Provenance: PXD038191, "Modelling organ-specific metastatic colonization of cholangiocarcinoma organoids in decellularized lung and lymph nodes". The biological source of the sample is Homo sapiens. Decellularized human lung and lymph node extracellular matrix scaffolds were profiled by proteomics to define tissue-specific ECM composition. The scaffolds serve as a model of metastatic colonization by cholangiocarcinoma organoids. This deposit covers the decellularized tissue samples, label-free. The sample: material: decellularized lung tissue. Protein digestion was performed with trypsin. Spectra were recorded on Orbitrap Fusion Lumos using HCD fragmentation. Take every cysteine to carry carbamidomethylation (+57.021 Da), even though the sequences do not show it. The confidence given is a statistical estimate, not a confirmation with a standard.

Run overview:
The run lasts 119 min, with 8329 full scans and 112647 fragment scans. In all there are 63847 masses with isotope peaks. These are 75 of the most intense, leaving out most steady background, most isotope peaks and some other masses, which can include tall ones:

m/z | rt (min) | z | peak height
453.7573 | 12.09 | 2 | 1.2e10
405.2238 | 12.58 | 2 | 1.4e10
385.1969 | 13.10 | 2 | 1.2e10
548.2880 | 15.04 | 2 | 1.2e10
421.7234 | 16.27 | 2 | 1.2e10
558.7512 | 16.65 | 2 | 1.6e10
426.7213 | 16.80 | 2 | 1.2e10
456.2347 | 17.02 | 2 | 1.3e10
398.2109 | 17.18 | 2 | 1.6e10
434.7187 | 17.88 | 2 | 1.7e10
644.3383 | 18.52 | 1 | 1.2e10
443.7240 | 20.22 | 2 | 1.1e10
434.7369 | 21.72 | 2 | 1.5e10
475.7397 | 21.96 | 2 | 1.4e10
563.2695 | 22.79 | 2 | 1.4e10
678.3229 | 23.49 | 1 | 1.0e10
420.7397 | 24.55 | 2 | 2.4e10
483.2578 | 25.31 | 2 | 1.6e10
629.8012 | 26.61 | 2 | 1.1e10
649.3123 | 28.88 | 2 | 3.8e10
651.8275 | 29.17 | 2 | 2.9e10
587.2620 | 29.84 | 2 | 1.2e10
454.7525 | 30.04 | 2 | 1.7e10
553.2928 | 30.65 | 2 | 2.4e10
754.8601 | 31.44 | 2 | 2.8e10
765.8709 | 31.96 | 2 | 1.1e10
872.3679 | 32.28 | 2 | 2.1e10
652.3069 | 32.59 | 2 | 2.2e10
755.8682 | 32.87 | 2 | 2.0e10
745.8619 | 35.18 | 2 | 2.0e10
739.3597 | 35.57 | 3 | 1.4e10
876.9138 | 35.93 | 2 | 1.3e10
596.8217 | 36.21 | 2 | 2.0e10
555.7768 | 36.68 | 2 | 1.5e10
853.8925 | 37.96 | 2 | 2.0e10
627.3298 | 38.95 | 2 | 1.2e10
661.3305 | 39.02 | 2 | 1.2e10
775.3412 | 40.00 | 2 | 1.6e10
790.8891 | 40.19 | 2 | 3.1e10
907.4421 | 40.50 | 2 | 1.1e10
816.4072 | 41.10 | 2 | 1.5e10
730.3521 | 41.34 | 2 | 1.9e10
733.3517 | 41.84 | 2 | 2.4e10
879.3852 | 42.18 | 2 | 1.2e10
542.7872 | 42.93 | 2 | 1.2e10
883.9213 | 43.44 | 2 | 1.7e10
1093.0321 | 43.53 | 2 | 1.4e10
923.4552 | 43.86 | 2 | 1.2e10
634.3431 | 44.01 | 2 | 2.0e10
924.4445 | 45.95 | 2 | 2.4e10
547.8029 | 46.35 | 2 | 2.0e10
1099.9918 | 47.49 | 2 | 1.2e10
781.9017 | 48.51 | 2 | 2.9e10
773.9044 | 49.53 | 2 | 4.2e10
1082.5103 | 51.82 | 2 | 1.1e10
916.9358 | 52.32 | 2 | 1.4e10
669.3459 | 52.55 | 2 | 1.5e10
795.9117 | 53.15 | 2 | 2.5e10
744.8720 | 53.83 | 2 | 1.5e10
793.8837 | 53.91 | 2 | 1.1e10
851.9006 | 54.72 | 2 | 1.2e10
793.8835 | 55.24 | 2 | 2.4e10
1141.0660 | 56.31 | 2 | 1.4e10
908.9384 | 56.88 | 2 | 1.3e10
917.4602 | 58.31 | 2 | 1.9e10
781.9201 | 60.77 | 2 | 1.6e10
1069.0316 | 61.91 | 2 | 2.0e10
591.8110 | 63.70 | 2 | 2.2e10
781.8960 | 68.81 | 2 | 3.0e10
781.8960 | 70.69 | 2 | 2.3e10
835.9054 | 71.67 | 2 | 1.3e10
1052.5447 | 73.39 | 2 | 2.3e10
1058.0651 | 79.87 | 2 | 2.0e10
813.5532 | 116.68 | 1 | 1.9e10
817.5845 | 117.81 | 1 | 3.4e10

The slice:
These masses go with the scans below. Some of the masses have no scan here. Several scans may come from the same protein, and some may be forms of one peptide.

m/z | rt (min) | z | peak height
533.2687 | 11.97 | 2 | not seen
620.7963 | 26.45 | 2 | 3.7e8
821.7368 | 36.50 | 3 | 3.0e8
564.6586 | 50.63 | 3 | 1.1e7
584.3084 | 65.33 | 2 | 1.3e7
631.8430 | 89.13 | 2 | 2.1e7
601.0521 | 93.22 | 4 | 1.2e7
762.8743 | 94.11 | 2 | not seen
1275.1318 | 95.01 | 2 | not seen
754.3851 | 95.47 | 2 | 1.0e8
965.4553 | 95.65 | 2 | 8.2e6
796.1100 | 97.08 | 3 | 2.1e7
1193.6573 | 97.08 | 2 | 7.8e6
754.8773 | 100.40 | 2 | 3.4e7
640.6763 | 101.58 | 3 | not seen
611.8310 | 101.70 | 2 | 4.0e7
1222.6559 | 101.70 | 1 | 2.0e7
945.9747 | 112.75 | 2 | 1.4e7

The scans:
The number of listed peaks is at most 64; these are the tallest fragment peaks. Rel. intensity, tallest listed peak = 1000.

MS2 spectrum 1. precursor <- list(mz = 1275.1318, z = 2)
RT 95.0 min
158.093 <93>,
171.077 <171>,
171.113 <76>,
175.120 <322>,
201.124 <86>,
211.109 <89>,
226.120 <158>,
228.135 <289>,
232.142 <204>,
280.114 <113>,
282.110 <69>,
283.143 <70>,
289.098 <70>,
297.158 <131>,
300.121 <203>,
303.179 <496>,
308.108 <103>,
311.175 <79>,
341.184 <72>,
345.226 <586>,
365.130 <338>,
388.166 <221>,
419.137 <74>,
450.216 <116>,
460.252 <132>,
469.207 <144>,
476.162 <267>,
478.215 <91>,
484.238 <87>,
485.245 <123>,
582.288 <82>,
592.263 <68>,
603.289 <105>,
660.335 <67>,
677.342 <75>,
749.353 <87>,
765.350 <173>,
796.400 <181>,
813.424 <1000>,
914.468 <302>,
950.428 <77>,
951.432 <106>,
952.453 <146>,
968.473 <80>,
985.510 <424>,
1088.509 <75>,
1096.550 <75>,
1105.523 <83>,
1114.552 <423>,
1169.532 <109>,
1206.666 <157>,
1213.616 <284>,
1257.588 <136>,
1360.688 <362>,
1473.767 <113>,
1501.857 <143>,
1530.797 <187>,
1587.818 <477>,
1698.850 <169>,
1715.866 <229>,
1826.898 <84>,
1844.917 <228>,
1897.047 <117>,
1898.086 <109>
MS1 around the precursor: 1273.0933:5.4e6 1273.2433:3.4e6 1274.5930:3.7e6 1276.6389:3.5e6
Labelled peaks: 175.120 = y1 +R | 232.142 = y2 +G | 345.226 = y3 +I | 460.252 = y4 +D | 813.424 = y7 +PQQ | 914.468 = y8 +T | 985.510 = y9 +A | 1114.552 = y10 +E | 1213.616 = y11 +V | 1360.688 = y12 +F | 1473.767 = y13 +L | 1530.797 = y14 +G | 1587.818 = y15 +G | 1715.866 = y16 +Q | 1844.917 = y17 +E | 228.135 = b2 +VQ | 388.166 = b3 +C | 592.263 = b5 +FG | 158.093 = y1-NH3 | 796.400 = y7-NH3 | 968.473 = y9-NH3 | 1096.550 = y10-H2O | 1698.850 = y16-NH3 | 1826.898 = y17-H2O | 211.109 = b2-NH3 | 171.113 = internal GL | 226.120 = internal PQ | 280.114 = internal CF-CO | 289.098 = internal QC | 308.108 = internal CF | 365.130 = internal CFG | 469.207 = internal PQQD | 478.215 = internal CFGL | 582.288 = internal PQQDI
Likeliest peptide: VQCFGLEQGGLFVEATPQQDIGR
Certainty: almost certain
Close rivals: nothing close
Protein: Meteorin-like protein (METRNL, Q641Q3)

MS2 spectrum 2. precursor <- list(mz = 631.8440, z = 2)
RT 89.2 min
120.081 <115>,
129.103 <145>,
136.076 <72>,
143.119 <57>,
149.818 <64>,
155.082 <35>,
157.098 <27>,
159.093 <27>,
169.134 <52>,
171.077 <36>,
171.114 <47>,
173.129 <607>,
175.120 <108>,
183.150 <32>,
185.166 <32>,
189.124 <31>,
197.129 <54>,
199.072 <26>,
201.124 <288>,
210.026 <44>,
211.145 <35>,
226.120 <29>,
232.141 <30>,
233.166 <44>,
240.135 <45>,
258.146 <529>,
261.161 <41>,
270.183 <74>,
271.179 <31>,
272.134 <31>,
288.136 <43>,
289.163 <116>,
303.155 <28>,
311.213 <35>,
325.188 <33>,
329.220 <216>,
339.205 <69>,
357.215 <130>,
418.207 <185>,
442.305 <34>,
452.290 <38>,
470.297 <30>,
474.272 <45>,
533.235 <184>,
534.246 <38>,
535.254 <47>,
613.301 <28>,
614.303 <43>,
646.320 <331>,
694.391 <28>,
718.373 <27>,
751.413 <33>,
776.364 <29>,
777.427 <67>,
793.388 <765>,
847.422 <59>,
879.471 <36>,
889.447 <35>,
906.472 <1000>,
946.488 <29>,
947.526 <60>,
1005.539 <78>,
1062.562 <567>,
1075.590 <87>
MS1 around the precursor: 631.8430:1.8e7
Labelled peaks: 175.120 = y1 +R | 289.163 = y2 +N | 418.207 = y3 +E | 533.235 = y4 +D | 646.320 = y5 +L | 793.388 = y6 +F | 906.472 = y7 +L | 1005.539 = y8 +V | 1062.562 = y9 +G | 201.124 = b2 +SL | 258.146 = b3 +G | 357.215 = b4 +V | 470.297 = b5 +L | 272.134 = y2-NH3 | 776.364 = y6-NH3 | 889.447 = y7-NH3 | 240.135 = b3-H2O | 339.205 = b4-H2O | 452.290 = b5-H2O | 173.129 = a2 | 329.220 = a4 | 442.305 = a5 | 129.103 = internal GV-CO | 143.119 = internal LG-CO | 157.098 = internal GV | 171.114 = internal LG | 233.166 = internal LF-CO | 261.161 = internal LF | 270.183 = internal LGV | 120.081 = F immonium
Likeliest peptide: SLGVLFLDENR
Certainty: almost certain
Close rivals: nothing close
Protein: Growth/differentiation factor 10 (GDF10, P55107)

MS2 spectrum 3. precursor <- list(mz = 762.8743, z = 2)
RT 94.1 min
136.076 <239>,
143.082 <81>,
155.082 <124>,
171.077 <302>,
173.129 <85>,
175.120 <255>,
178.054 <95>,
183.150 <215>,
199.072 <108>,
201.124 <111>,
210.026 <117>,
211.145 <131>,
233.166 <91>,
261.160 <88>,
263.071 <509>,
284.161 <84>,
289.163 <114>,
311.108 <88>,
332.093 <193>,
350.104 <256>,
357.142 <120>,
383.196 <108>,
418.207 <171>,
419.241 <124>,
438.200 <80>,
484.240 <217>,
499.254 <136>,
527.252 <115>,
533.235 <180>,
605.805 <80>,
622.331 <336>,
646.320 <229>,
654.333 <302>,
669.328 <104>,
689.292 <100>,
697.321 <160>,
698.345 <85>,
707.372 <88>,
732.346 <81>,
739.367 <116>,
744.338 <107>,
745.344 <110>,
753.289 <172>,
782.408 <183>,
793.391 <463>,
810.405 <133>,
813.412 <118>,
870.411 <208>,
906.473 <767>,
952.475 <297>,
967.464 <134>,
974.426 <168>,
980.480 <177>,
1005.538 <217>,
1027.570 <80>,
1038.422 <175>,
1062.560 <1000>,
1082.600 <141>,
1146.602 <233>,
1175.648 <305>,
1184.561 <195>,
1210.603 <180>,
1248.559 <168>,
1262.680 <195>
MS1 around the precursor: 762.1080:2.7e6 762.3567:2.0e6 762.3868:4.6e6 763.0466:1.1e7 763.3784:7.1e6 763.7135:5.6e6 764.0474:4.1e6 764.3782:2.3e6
Relative to scan 2, this peptide measures about 262.06 Da heavier. Recurring here: that scan's y2, y3, y4, y5, y6, y7, y8 and y9.
Labelled peaks: 175.120 = y1 +R | 289.163 = y2 +N | 418.207 = y3 +E | 533.235 = y4 +D | 646.320 = y5 +L | 793.391 = y6 +F | 906.473 = y7 +L | 1005.538 = y8 +V | 1062.560 = y9 +G | 1175.648 = y10 +L | 1262.680 = y11 +S | 263.071 = b2 +M[+15.9949]N[+0.9840] | 350.104 = b3 +S | 199.072 = b2-CH4SO | 332.093 = b3-H2O | 173.129 = internal SL-CO | 201.124 = internal SL | 233.166 = internal LF-CO | 261.160 = internal LF
Likeliest peptide: M[+15.9949]N[+0.9840]SLGVLFLDENR
Certainty: almost certain
Close rivals: nothing close
Protein: Growth/differentiation factor 10 (GDF10, P55107)

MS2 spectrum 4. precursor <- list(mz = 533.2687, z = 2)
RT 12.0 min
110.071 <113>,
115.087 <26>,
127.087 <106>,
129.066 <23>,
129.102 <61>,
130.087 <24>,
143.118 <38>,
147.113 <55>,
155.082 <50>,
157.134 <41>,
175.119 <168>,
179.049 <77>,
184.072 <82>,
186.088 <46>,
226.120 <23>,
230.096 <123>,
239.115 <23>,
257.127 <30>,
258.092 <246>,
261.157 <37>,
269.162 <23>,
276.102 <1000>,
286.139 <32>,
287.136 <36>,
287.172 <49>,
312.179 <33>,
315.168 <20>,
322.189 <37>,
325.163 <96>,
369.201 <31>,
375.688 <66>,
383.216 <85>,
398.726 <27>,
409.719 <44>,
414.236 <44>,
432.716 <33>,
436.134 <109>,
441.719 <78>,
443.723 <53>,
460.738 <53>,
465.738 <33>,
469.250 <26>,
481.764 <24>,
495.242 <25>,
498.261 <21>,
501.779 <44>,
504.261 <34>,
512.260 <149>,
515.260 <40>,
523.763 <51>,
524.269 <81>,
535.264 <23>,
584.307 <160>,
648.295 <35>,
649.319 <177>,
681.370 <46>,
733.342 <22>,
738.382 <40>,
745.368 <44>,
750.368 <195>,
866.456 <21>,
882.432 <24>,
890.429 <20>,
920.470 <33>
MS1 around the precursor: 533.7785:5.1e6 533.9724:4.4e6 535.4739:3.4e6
Labelled peaks: 175.119 = y1 +R | 312.179 = y2 +H | 383.216 = y3 +A | 512.260 = y4 +E | 649.319 = y5 +H | 325.163 = y5 2+ | 750.368 = y6 +T | 375.688 = y6 2+ | 920.470 = y8 +GL | 460.738 = y8 2+ | 504.261 = y9 2+ +S | 315.168 = b4 | 733.342 = y6-NH3 | 184.072 = b3-H2O | 535.264 = b6-H2O | 287.172 = a4 | 523.763 = parent-H2O 2+ | 110.071 = H immonium | 524.269 = parent-H2O 2+ isotope
Likeliest peptide: GSGLTHEAHR with an M+1 precursor
Certainty: almost certain
Close rivals: nothing close
Protein: Meteorin-like protein (METRNL, Q641Q3)

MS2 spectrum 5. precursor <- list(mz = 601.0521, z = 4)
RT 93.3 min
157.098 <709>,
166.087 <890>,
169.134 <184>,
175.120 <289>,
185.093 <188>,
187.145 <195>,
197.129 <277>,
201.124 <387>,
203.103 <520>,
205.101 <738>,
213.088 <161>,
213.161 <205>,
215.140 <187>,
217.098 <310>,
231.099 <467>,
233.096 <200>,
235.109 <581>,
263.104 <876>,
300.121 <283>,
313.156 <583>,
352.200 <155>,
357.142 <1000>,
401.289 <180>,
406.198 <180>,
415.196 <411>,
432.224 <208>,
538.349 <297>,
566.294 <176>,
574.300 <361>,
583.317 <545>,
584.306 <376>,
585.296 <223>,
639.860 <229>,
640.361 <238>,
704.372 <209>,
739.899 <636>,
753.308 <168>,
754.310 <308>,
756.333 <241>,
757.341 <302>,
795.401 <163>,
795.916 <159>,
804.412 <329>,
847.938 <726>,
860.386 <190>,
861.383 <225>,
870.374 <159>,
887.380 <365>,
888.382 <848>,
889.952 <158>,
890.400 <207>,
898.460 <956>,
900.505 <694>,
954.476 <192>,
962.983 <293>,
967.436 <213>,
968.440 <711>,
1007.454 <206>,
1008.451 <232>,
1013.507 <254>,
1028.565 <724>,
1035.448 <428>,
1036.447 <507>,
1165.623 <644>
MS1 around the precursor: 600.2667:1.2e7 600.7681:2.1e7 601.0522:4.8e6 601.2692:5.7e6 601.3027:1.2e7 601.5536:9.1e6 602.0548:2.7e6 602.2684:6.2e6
Labelled peaks: 175.120 = y1 +R | 401.289 = y3 +LL | 538.349 = y4 +H | 900.505 = y7 +SFQ | 1028.565 = y8 +Q | 1165.623 = y9 +H | 583.317 = y9 2+ | 639.860 = y10 2+ +I | 739.899 = y12 2+ +AE | 847.938 = y14 2+ +SE | 898.460 = y15 2+ +T | 962.983 = y16 2+ +E | 1013.507 = y17 2+ +T | 263.104 = b2 +FN[+0.9840] | 889.952 = y15-NH3 2+ | 954.476 = y16-NH3 2+ | 235.109 = a2 | 640.361 = y10 2+ isotope
Likeliest peptide: FN[+0.9840]LTETSEAEIHQSFQHLLR
Certainty: almost certain
Close rivals: nothing close
Protein: Alpha-1-antichymotrypsin (SERPINA3, P01011)

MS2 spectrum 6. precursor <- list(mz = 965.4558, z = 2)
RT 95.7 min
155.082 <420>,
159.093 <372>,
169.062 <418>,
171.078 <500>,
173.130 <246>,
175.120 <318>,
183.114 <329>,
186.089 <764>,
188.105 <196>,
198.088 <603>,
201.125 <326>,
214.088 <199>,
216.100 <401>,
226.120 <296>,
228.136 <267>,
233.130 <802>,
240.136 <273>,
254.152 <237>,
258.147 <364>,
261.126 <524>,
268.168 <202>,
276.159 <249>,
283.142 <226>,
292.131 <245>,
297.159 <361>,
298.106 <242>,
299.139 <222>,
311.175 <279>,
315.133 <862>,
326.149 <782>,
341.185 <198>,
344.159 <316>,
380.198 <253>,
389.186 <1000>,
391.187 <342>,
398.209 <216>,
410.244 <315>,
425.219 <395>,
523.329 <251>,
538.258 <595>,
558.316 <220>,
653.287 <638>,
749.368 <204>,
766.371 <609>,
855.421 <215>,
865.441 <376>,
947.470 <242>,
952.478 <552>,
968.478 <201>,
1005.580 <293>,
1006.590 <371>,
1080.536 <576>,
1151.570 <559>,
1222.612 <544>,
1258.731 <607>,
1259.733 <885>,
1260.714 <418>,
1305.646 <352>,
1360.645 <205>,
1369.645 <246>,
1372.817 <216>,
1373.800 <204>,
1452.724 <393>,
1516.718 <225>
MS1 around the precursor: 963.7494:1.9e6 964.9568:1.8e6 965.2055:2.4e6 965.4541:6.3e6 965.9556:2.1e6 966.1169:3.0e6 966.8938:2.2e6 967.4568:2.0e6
Labelled peaks: 276.159 = y2 +EK | 391.187 = y3 +D | 538.258 = y4 +F | 653.287 = y5 +D | 766.371 = y6 +L | 865.441 = y7 +V | 1080.536 = y9 +SQ | 1151.570 = y10 +A | 1222.612 = y11 +A | 1369.645 = y12 +M[+15.9949] | 1516.718 = y13 +F | 186.089 = b2 +GQ | 315.133 = b3 +E | 258.147 = y2-H2O | 1305.646 = y12-CH4SO | 1452.724 = y13-CH4SO | 169.062 = b2-NH3 | 298.106 = b3-NH3
Likeliest peptide: GQEVFM[+15.9949]AASQVLDFDEK
Certainty: almost certain
Close rivals: nothing close
Protein: Growth/differentiation factor 10 (GDF10, P55107)

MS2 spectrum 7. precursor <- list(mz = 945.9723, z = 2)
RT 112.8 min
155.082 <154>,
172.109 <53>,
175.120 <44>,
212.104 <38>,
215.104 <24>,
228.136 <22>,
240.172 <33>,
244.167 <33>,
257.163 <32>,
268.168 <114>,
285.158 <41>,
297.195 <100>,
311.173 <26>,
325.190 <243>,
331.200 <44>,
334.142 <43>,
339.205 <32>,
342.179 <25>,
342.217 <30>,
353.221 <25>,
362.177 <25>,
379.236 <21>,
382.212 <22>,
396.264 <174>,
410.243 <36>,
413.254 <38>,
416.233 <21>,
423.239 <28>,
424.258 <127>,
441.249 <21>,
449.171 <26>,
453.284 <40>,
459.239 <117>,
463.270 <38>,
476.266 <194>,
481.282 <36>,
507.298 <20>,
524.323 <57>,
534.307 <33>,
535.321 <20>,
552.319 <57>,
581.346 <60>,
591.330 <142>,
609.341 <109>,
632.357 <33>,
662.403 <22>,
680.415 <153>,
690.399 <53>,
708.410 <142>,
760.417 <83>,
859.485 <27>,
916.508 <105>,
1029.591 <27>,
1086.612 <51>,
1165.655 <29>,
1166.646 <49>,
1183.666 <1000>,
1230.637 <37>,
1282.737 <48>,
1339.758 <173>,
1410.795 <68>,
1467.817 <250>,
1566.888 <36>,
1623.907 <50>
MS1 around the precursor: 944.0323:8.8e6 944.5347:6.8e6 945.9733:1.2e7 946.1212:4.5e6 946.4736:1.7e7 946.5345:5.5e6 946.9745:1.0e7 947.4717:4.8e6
Labelled peaks: 244.167 = y2 +PK | 331.200 = y3 +S | 215.104 = b2 +VD | 362.177 = b3 +F
Likeliest peptide: VDFADIGWN[+0.9840]EWIISPK
Certainty: less likely
Close rivals: nothing close
Protein: Growth/differentiation factor 10 (GDF10, P55107), if the peptide is right

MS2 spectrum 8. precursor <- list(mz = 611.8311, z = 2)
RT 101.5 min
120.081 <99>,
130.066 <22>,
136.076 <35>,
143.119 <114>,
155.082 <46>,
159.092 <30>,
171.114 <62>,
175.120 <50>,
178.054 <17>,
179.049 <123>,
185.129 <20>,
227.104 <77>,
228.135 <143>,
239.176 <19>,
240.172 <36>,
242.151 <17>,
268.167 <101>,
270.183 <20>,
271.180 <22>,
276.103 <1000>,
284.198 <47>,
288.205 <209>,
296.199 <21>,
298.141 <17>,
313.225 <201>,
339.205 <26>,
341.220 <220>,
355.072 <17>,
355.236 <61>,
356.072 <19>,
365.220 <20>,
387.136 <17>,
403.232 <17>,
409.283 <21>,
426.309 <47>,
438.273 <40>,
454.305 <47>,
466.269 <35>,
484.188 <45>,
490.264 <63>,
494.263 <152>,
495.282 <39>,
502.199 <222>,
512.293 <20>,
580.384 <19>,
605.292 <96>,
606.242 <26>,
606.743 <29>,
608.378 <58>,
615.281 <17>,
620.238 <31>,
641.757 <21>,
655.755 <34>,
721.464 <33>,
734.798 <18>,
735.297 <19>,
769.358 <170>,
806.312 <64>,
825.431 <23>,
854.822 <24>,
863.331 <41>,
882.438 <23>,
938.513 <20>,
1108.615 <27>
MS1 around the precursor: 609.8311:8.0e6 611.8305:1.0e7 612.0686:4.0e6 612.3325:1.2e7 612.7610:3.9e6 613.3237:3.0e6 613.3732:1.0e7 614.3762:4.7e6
Labelled peaks: 179.049 = y1 +C | 276.103 = y2 +P | 502.199 = y4 +PE | 615.281 = y5 +I | 769.358 = y7 +PG | 882.438 = y8 +I | 171.114 = b2 +AV | 228.135 = b3 +G | 341.220 = b4 +I | 454.305 = b5 +I | 608.378 = b7 +PG | 721.464 = b8 +I | 387.136 = y3-H2O | 484.188 = y4-H2O | 143.119 = a2 | 313.225 = a4 | 426.309 = a5 | 580.384 = a7 | 155.082 = internal PG | 227.104 = internal PE | 268.167 = internal IPG | 270.183 = internal VGI | 284.198 = internal GII | 365.220 = internal PGIP | 494.263 = internal PGIPE
Likeliest peptide: AVGIIPGIPEPC
Certainty: almost certain
Close rivals: nothing close
Protein: Growth/differentiation factor 10 (GDF10, P55107)

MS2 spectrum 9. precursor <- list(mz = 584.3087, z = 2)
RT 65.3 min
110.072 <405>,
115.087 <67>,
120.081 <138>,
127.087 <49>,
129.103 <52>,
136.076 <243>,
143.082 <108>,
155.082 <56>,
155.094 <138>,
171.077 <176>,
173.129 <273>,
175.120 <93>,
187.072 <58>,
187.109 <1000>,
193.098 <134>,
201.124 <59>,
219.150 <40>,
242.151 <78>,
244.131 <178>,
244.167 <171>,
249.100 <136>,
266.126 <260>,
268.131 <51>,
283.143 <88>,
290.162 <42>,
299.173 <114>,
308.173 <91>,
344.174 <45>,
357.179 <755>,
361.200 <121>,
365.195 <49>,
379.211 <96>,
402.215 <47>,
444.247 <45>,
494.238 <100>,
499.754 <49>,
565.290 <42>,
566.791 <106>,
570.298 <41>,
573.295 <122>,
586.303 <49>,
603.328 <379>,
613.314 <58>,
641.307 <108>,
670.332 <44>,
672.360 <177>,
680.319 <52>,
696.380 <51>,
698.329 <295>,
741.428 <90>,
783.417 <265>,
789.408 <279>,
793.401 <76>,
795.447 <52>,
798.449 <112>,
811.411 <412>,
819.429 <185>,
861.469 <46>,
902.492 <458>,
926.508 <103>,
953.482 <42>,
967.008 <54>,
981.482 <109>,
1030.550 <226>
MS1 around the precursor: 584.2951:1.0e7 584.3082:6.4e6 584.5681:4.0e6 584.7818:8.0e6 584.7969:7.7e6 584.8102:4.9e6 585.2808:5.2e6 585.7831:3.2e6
Labelled peaks: 175.120 = y1 +R | 603.328 = y5 | 789.408 = y6 +W | 902.492 = y7 +L | 1030.550 = y8 +Q | 266.126 = b2 +HQ | 379.211 = b3 +L | 565.290 = b4 +W | 402.215 = y3-NH3 | 586.303 = y5-NH3 | 249.100 = b2-NH3 | 361.200 = b3-H2O | 110.072 = H immonium | 120.081 = F immonium
Likeliest peptide: HQLWPSPFR
Certainty: almost certain
Close rivals: nothing close
Protein: Growth/differentiation factor 10 (GDF10, P55107)

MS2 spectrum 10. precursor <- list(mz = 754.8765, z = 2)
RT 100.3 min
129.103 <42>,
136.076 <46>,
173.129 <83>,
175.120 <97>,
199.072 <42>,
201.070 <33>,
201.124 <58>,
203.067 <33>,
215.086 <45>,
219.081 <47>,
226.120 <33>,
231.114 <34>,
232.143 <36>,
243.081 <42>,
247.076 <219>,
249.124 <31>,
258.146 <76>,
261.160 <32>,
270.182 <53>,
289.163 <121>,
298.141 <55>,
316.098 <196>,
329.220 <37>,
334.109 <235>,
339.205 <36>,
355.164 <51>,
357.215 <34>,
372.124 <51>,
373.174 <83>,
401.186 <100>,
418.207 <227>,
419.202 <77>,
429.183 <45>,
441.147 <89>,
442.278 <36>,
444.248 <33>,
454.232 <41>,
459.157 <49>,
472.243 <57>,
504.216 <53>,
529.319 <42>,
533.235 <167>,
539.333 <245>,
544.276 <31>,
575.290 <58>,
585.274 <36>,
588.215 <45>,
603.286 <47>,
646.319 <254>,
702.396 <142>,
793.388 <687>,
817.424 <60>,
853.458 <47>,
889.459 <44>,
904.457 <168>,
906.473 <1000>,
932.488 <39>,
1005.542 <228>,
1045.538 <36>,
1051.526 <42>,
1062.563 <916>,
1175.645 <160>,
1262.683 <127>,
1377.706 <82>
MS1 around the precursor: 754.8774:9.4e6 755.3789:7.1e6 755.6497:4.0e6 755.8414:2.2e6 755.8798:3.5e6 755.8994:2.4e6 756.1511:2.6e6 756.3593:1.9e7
Against scan 3, this peptide measures about 16.00 Da lighter. The peaks in common include that scan's y4, y5, y6, y7, y8, y9, y10 and y11. Moved by the same mass: that scan's b2 to 247.076, b3 to 334.109.
Labelled peaks: 175.120 = y1 +R | 289.163 = y2 +N | 418.207 = y3 +E | 533.235 = y4 +D | 646.319 = y5 +L | 793.388 = y6 +F | 906.473 = y7 +L | 1005.542 = y8 +V | 1062.563 = y9 +G | 1175.645 = y10 +L | 1262.683 = y11 +S | 1377.706 = y12 +N[+0.9840] | 247.076 = b2 +MN[+0.9840] | 334.109 = b3 +S | 504.216 = b5 +LG | 603.286 = b6 +V | 1045.538 = y9-NH3 | 316.098 = b3-H2O | 429.183 = b4-H2O | 585.274 = b6-H2O | 219.081 = a2 | 575.290 = a6 | 173.129 = internal SL-CO | 201.124 = internal SL | 203.067 = internal N[+0.9840]S | 258.146 = internal SLG | 261.160 = internal LF | 270.182 = internal LGV | 357.215 = internal SLGV | 373.174 = internal N[+0.9840]SLG
Likeliest peptide: MN[+0.9840]SLGVLFLDENR
Certainty: almost certain
Close rivals: nothing close
Protein: Growth/differentiation factor 10 (GDF10, P55107)

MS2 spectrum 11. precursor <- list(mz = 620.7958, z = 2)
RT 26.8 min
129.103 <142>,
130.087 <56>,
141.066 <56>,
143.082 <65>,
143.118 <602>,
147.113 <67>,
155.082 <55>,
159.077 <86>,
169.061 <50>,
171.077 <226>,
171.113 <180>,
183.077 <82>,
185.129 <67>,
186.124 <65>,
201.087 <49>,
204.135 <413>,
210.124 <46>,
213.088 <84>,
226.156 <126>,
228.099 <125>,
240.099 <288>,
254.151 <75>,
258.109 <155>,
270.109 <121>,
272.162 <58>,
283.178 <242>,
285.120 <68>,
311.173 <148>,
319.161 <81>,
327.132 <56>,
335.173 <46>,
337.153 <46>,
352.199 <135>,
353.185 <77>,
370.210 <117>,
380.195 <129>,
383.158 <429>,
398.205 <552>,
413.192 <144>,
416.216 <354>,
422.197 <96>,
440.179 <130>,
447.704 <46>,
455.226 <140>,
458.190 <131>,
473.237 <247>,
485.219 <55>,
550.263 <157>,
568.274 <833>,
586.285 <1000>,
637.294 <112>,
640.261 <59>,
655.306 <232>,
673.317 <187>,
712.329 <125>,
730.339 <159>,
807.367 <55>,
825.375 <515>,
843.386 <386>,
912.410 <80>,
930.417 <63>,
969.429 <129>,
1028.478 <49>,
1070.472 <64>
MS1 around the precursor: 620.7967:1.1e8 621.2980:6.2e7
Labelled peaks: 568.274 = y4 | 655.306 = y5 +S | 912.410 = y7 +QE | 201.087 = b2 +Q[+0.9840]A | 586.285 = b5 +KQE | 673.317 = b6 +S | 550.263 = y4-H2O | 637.294 = y5-H2O | 447.704 = y7-H2O 2+ | 183.077 = b2-H2O | 311.173 = b3-H2O | 473.237 = internal KQES
Likeliest peptide: Q[+0.9840]AKQESTEYR
Certainty: less likely
Close rivals: nothing close
Protein: Vimentin (VIM, P08670), if the peptide is right

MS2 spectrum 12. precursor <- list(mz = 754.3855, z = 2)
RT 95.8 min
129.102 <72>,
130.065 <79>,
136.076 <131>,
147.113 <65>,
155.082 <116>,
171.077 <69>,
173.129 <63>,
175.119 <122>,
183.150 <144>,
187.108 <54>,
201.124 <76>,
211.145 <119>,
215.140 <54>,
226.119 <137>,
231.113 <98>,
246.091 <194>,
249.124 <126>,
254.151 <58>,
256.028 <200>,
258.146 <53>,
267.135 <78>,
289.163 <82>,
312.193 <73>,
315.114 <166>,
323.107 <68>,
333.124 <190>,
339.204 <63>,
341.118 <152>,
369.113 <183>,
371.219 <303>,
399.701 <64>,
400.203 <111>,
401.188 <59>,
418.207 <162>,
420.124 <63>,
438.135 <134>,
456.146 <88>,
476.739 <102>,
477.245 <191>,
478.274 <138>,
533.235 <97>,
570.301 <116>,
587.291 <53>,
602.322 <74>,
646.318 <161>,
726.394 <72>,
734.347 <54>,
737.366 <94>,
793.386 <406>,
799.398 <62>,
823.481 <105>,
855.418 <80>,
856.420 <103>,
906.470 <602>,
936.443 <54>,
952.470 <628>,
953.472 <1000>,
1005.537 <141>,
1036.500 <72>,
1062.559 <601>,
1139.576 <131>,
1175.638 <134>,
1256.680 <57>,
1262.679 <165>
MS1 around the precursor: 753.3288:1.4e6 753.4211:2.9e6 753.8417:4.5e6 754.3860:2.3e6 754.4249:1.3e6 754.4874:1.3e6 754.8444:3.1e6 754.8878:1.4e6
Compared with scan 10, this peptide measures about 0.98 Da lighter. The peaks in common include scan 10's y4, y5, y6, y7, y8, y9, y10 and y11. Shifted by that mass: scan 10's b2 to 246.091, b3 to 333.124.
Labelled peaks: 175.119 = y1 +R | 289.163 = y2 +N | 418.207 = y3 +E | 533.235 = y4 +D | 646.318 = y5 +L | 793.386 = y6 +F | 906.470 = y7 +L | 1005.537 = y8 +V | 1062.559 = y9 +G | 1175.638 = y10 +L | 1262.679 = y11 +S | 246.091 = b2 +MN | 333.124 = b3 +S | 315.114 = b3-H2O | 258.146 = internal SLG
Likeliest peptide: MNSLGVLFLDENR
Certainty: almost certain
Close rivals: nothing close
Protein: Growth/differentiation factor 10 (GDF10, P55107)

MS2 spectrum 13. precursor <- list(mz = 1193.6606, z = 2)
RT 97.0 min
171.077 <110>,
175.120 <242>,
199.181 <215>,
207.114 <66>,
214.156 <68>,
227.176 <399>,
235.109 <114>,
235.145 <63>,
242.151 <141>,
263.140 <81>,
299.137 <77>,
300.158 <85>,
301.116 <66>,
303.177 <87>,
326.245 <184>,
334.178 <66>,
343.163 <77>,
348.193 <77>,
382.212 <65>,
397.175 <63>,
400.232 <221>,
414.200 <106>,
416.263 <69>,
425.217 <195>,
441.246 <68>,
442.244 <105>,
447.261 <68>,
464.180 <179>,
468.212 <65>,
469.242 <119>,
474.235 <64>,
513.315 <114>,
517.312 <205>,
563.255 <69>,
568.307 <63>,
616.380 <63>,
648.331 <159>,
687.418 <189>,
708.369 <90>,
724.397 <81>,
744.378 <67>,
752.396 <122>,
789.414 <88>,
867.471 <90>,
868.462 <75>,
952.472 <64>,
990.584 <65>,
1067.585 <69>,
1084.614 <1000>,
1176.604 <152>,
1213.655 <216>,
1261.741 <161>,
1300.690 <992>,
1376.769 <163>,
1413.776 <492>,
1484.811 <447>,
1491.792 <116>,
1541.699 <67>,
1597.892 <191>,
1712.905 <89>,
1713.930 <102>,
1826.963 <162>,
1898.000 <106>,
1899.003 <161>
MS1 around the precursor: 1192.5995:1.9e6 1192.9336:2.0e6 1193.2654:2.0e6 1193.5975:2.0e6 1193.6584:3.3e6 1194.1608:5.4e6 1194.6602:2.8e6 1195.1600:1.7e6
Labelled peaks: 175.120 = y1 +R | 303.177 = y2 +Q | 416.263 = y3 +L | 517.312 = y4 +T | 616.380 = y5 +V | 687.418 = y6 +A | 1084.614 = y10 | 1213.655 = y11 +E | 1300.690 = y12 +S | 1413.776 = y13 +I | 1484.811 = y14 +A | 1597.892 = y15 +L | 1826.963 = y17 +ND | 1898.000 = y18 +A | 227.176 = b2 +IL | 326.245 = b3 +V | 789.414 = b7 | 1067.585 = y10-NH3 | 199.181 = a2 | 207.114 = internal YA-CO | 214.156 = internal LQ-CO | 235.109 = internal YA | 235.145 = internal VY-CO | 242.151 = internal LQ | 263.140 = internal VY | 299.137 = internal PNS | 300.158 = internal DLA | 301.116 = internal AND | 334.178 = internal VYA | 343.163 = internal NDL | 414.200 = internal ANDL | 447.261 = internal LVYA | 464.180 = internal YAND | 469.242 = internal PNSVA | 568.307 = internal PNSVAV | 1899.003 = y18 isotope
Likeliest peptide: ILVYANDLAISEPNSVAVTLQR
Certainty: almost certain
Close rivals: nothing close
Protein: Growth/differentiation factor 10 (GDF10, P55107)

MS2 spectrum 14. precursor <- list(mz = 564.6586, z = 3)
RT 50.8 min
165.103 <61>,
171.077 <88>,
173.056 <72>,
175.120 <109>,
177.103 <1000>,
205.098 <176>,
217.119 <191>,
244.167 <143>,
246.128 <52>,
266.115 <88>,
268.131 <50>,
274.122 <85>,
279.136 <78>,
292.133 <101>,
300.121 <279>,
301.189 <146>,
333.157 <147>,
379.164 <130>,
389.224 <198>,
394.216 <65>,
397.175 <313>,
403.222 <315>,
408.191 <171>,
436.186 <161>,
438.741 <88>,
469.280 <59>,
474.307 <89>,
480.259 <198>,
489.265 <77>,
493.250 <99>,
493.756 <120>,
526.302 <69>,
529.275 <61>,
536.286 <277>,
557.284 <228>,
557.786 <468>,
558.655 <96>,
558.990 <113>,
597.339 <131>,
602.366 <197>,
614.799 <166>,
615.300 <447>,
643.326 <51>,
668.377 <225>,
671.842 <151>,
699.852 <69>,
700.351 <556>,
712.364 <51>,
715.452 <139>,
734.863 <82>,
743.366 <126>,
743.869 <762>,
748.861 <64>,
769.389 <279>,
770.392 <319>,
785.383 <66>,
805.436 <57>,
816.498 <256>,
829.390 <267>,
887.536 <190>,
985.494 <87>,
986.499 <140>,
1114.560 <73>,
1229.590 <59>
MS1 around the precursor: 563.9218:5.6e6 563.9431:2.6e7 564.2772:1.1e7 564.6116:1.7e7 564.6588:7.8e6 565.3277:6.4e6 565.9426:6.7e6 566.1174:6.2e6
Labelled peaks: 175.120 = y1 +R | 474.307 = y4 +SIV | 602.366 = y5 +Q | 715.452 = y6 +I | 816.498 = y7 +T | 887.536 = y8 +A | 668.377 = b6 | 805.436 = b7 +H | 403.222 = b7 2+ | 438.741 = b8 2+ +A | 489.265 = b9 2+ +T | 394.216 = b7-H2O 2+ | 480.259 = b9-H2O 2+ | 558.655 = parent-H2O 3+ | 558.990 = parent-NH3 3+
Likeliest peptide: IVRPSN[+0.9840]HATIQSIVR
Certainty: highly likely
Close rivals: nothing close
Protein: Growth/differentiation factor 10 (GDF10, P55107)

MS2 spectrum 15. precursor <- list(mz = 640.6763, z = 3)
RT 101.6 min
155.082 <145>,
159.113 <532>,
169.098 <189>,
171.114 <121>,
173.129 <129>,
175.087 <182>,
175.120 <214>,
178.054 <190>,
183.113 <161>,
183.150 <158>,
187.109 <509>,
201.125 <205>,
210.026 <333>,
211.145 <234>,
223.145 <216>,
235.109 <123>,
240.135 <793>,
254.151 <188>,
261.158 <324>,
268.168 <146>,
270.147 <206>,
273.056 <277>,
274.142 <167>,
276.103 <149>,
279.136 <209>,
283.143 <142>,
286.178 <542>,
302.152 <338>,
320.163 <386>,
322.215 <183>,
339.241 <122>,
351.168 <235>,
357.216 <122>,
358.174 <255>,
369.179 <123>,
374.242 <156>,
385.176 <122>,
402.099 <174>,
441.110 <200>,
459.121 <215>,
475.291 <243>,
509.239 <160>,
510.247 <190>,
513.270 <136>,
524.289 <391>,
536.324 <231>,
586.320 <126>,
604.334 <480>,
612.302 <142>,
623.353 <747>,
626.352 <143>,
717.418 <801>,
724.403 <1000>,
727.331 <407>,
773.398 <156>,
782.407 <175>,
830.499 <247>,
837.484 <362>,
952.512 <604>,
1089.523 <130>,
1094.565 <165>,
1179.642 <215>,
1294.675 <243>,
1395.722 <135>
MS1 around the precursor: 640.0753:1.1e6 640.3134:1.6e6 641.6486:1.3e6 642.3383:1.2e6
Labelled peaks: 175.120 = y1 +R | 536.324 = y4 +TFL | 623.353 = y5 +S | 724.403 = y6 +T | 837.484 = y7 +L | 952.512 = y8 +N[+0.9840] | 1179.642 = y11 +GGL | 1294.675 = y12 +D | 1395.722 = y13 +T | 782.407 = y15 2+ +PA | 187.109 = b2 +SV | 286.178 = b3 +V | 357.216 = b4 +A | 626.352 = b7 +PAT | 524.289 = y9-H2O 2+ | 773.398 = y15-H2O 2+ | 169.098 = b2-H2O | 268.168 = b3-H2O | 159.113 = a2 | 240.135 = internal APA | 270.147 = internal PAT | 385.176 = internal PATD
Likeliest peptide: SVVAPATDGGLN[+0.9840]LTSTFLR
Certainty: almost certain
Close rivals: nothing close
Protein: Prostaglandin-H2 D-isomerase (PTGDS, P41222)

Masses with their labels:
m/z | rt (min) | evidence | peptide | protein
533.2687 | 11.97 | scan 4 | GSGLTHEAHR with an M+1 precursor | METRNL
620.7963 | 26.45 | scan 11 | Q[+0.9840]AKQESTEYR (only a guess) | VIM, if the peptide is right
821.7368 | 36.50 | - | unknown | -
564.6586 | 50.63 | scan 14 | IVRPSN[+0.9840]HATIQSIVR | GDF10
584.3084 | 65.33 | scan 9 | HQLWPSPFR | GDF10
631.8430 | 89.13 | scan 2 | SLGVLFLDENR | GDF10
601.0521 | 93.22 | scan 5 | FN[+0.9840]LTETSEAEIHQSFQHLLR | SERPINA3
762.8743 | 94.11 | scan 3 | M[+15.9949]N[+0.9840]SLGVLFLDENR | GDF10
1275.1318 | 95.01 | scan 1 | VQCFGLEQGGLFVEATPQQDIGR | METRNL
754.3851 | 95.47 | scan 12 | MNSLGVLFLDENR | GDF10
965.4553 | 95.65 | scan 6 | GQEVFM[+15.9949]AASQVLDFDEK | GDF10
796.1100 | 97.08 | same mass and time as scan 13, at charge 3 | ILVYANDLAISEPNSVAVTLQR | GDF10
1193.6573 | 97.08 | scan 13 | ILVYANDLAISEPNSVAVTLQR | GDF10
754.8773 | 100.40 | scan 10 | MN[+0.9840]SLGVLFLDENR | GDF10
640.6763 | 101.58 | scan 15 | SVVAPATDGGLN[+0.9840]LTSTFLR | PTGDS
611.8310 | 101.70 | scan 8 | AVGIIPGIPEPC | GDF10
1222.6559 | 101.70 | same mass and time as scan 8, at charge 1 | AVGIIPGIPEPC | GDF10
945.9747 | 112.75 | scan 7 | VDFADIGWN[+0.9840]EWIISPK (only a guess) | GDF10, if the peptide is right

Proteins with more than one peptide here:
- Scans 1 and 4: 2 peptides of Meteorin-like protein (METRNL, Q641Q3). These scans cover residues 56-65 and 141-163 of its 311 residues.
- Scans 2, 3, 6, 8, 9, 10, 12, 13 and 14: 7 peptides of Growth/differentiation factor 10 (GDF10, P55107). These scans cover residues 244-265, 321-329, 344-360, 416-442 and 448-460 of its 478 residues. Scan 7 may belong here too.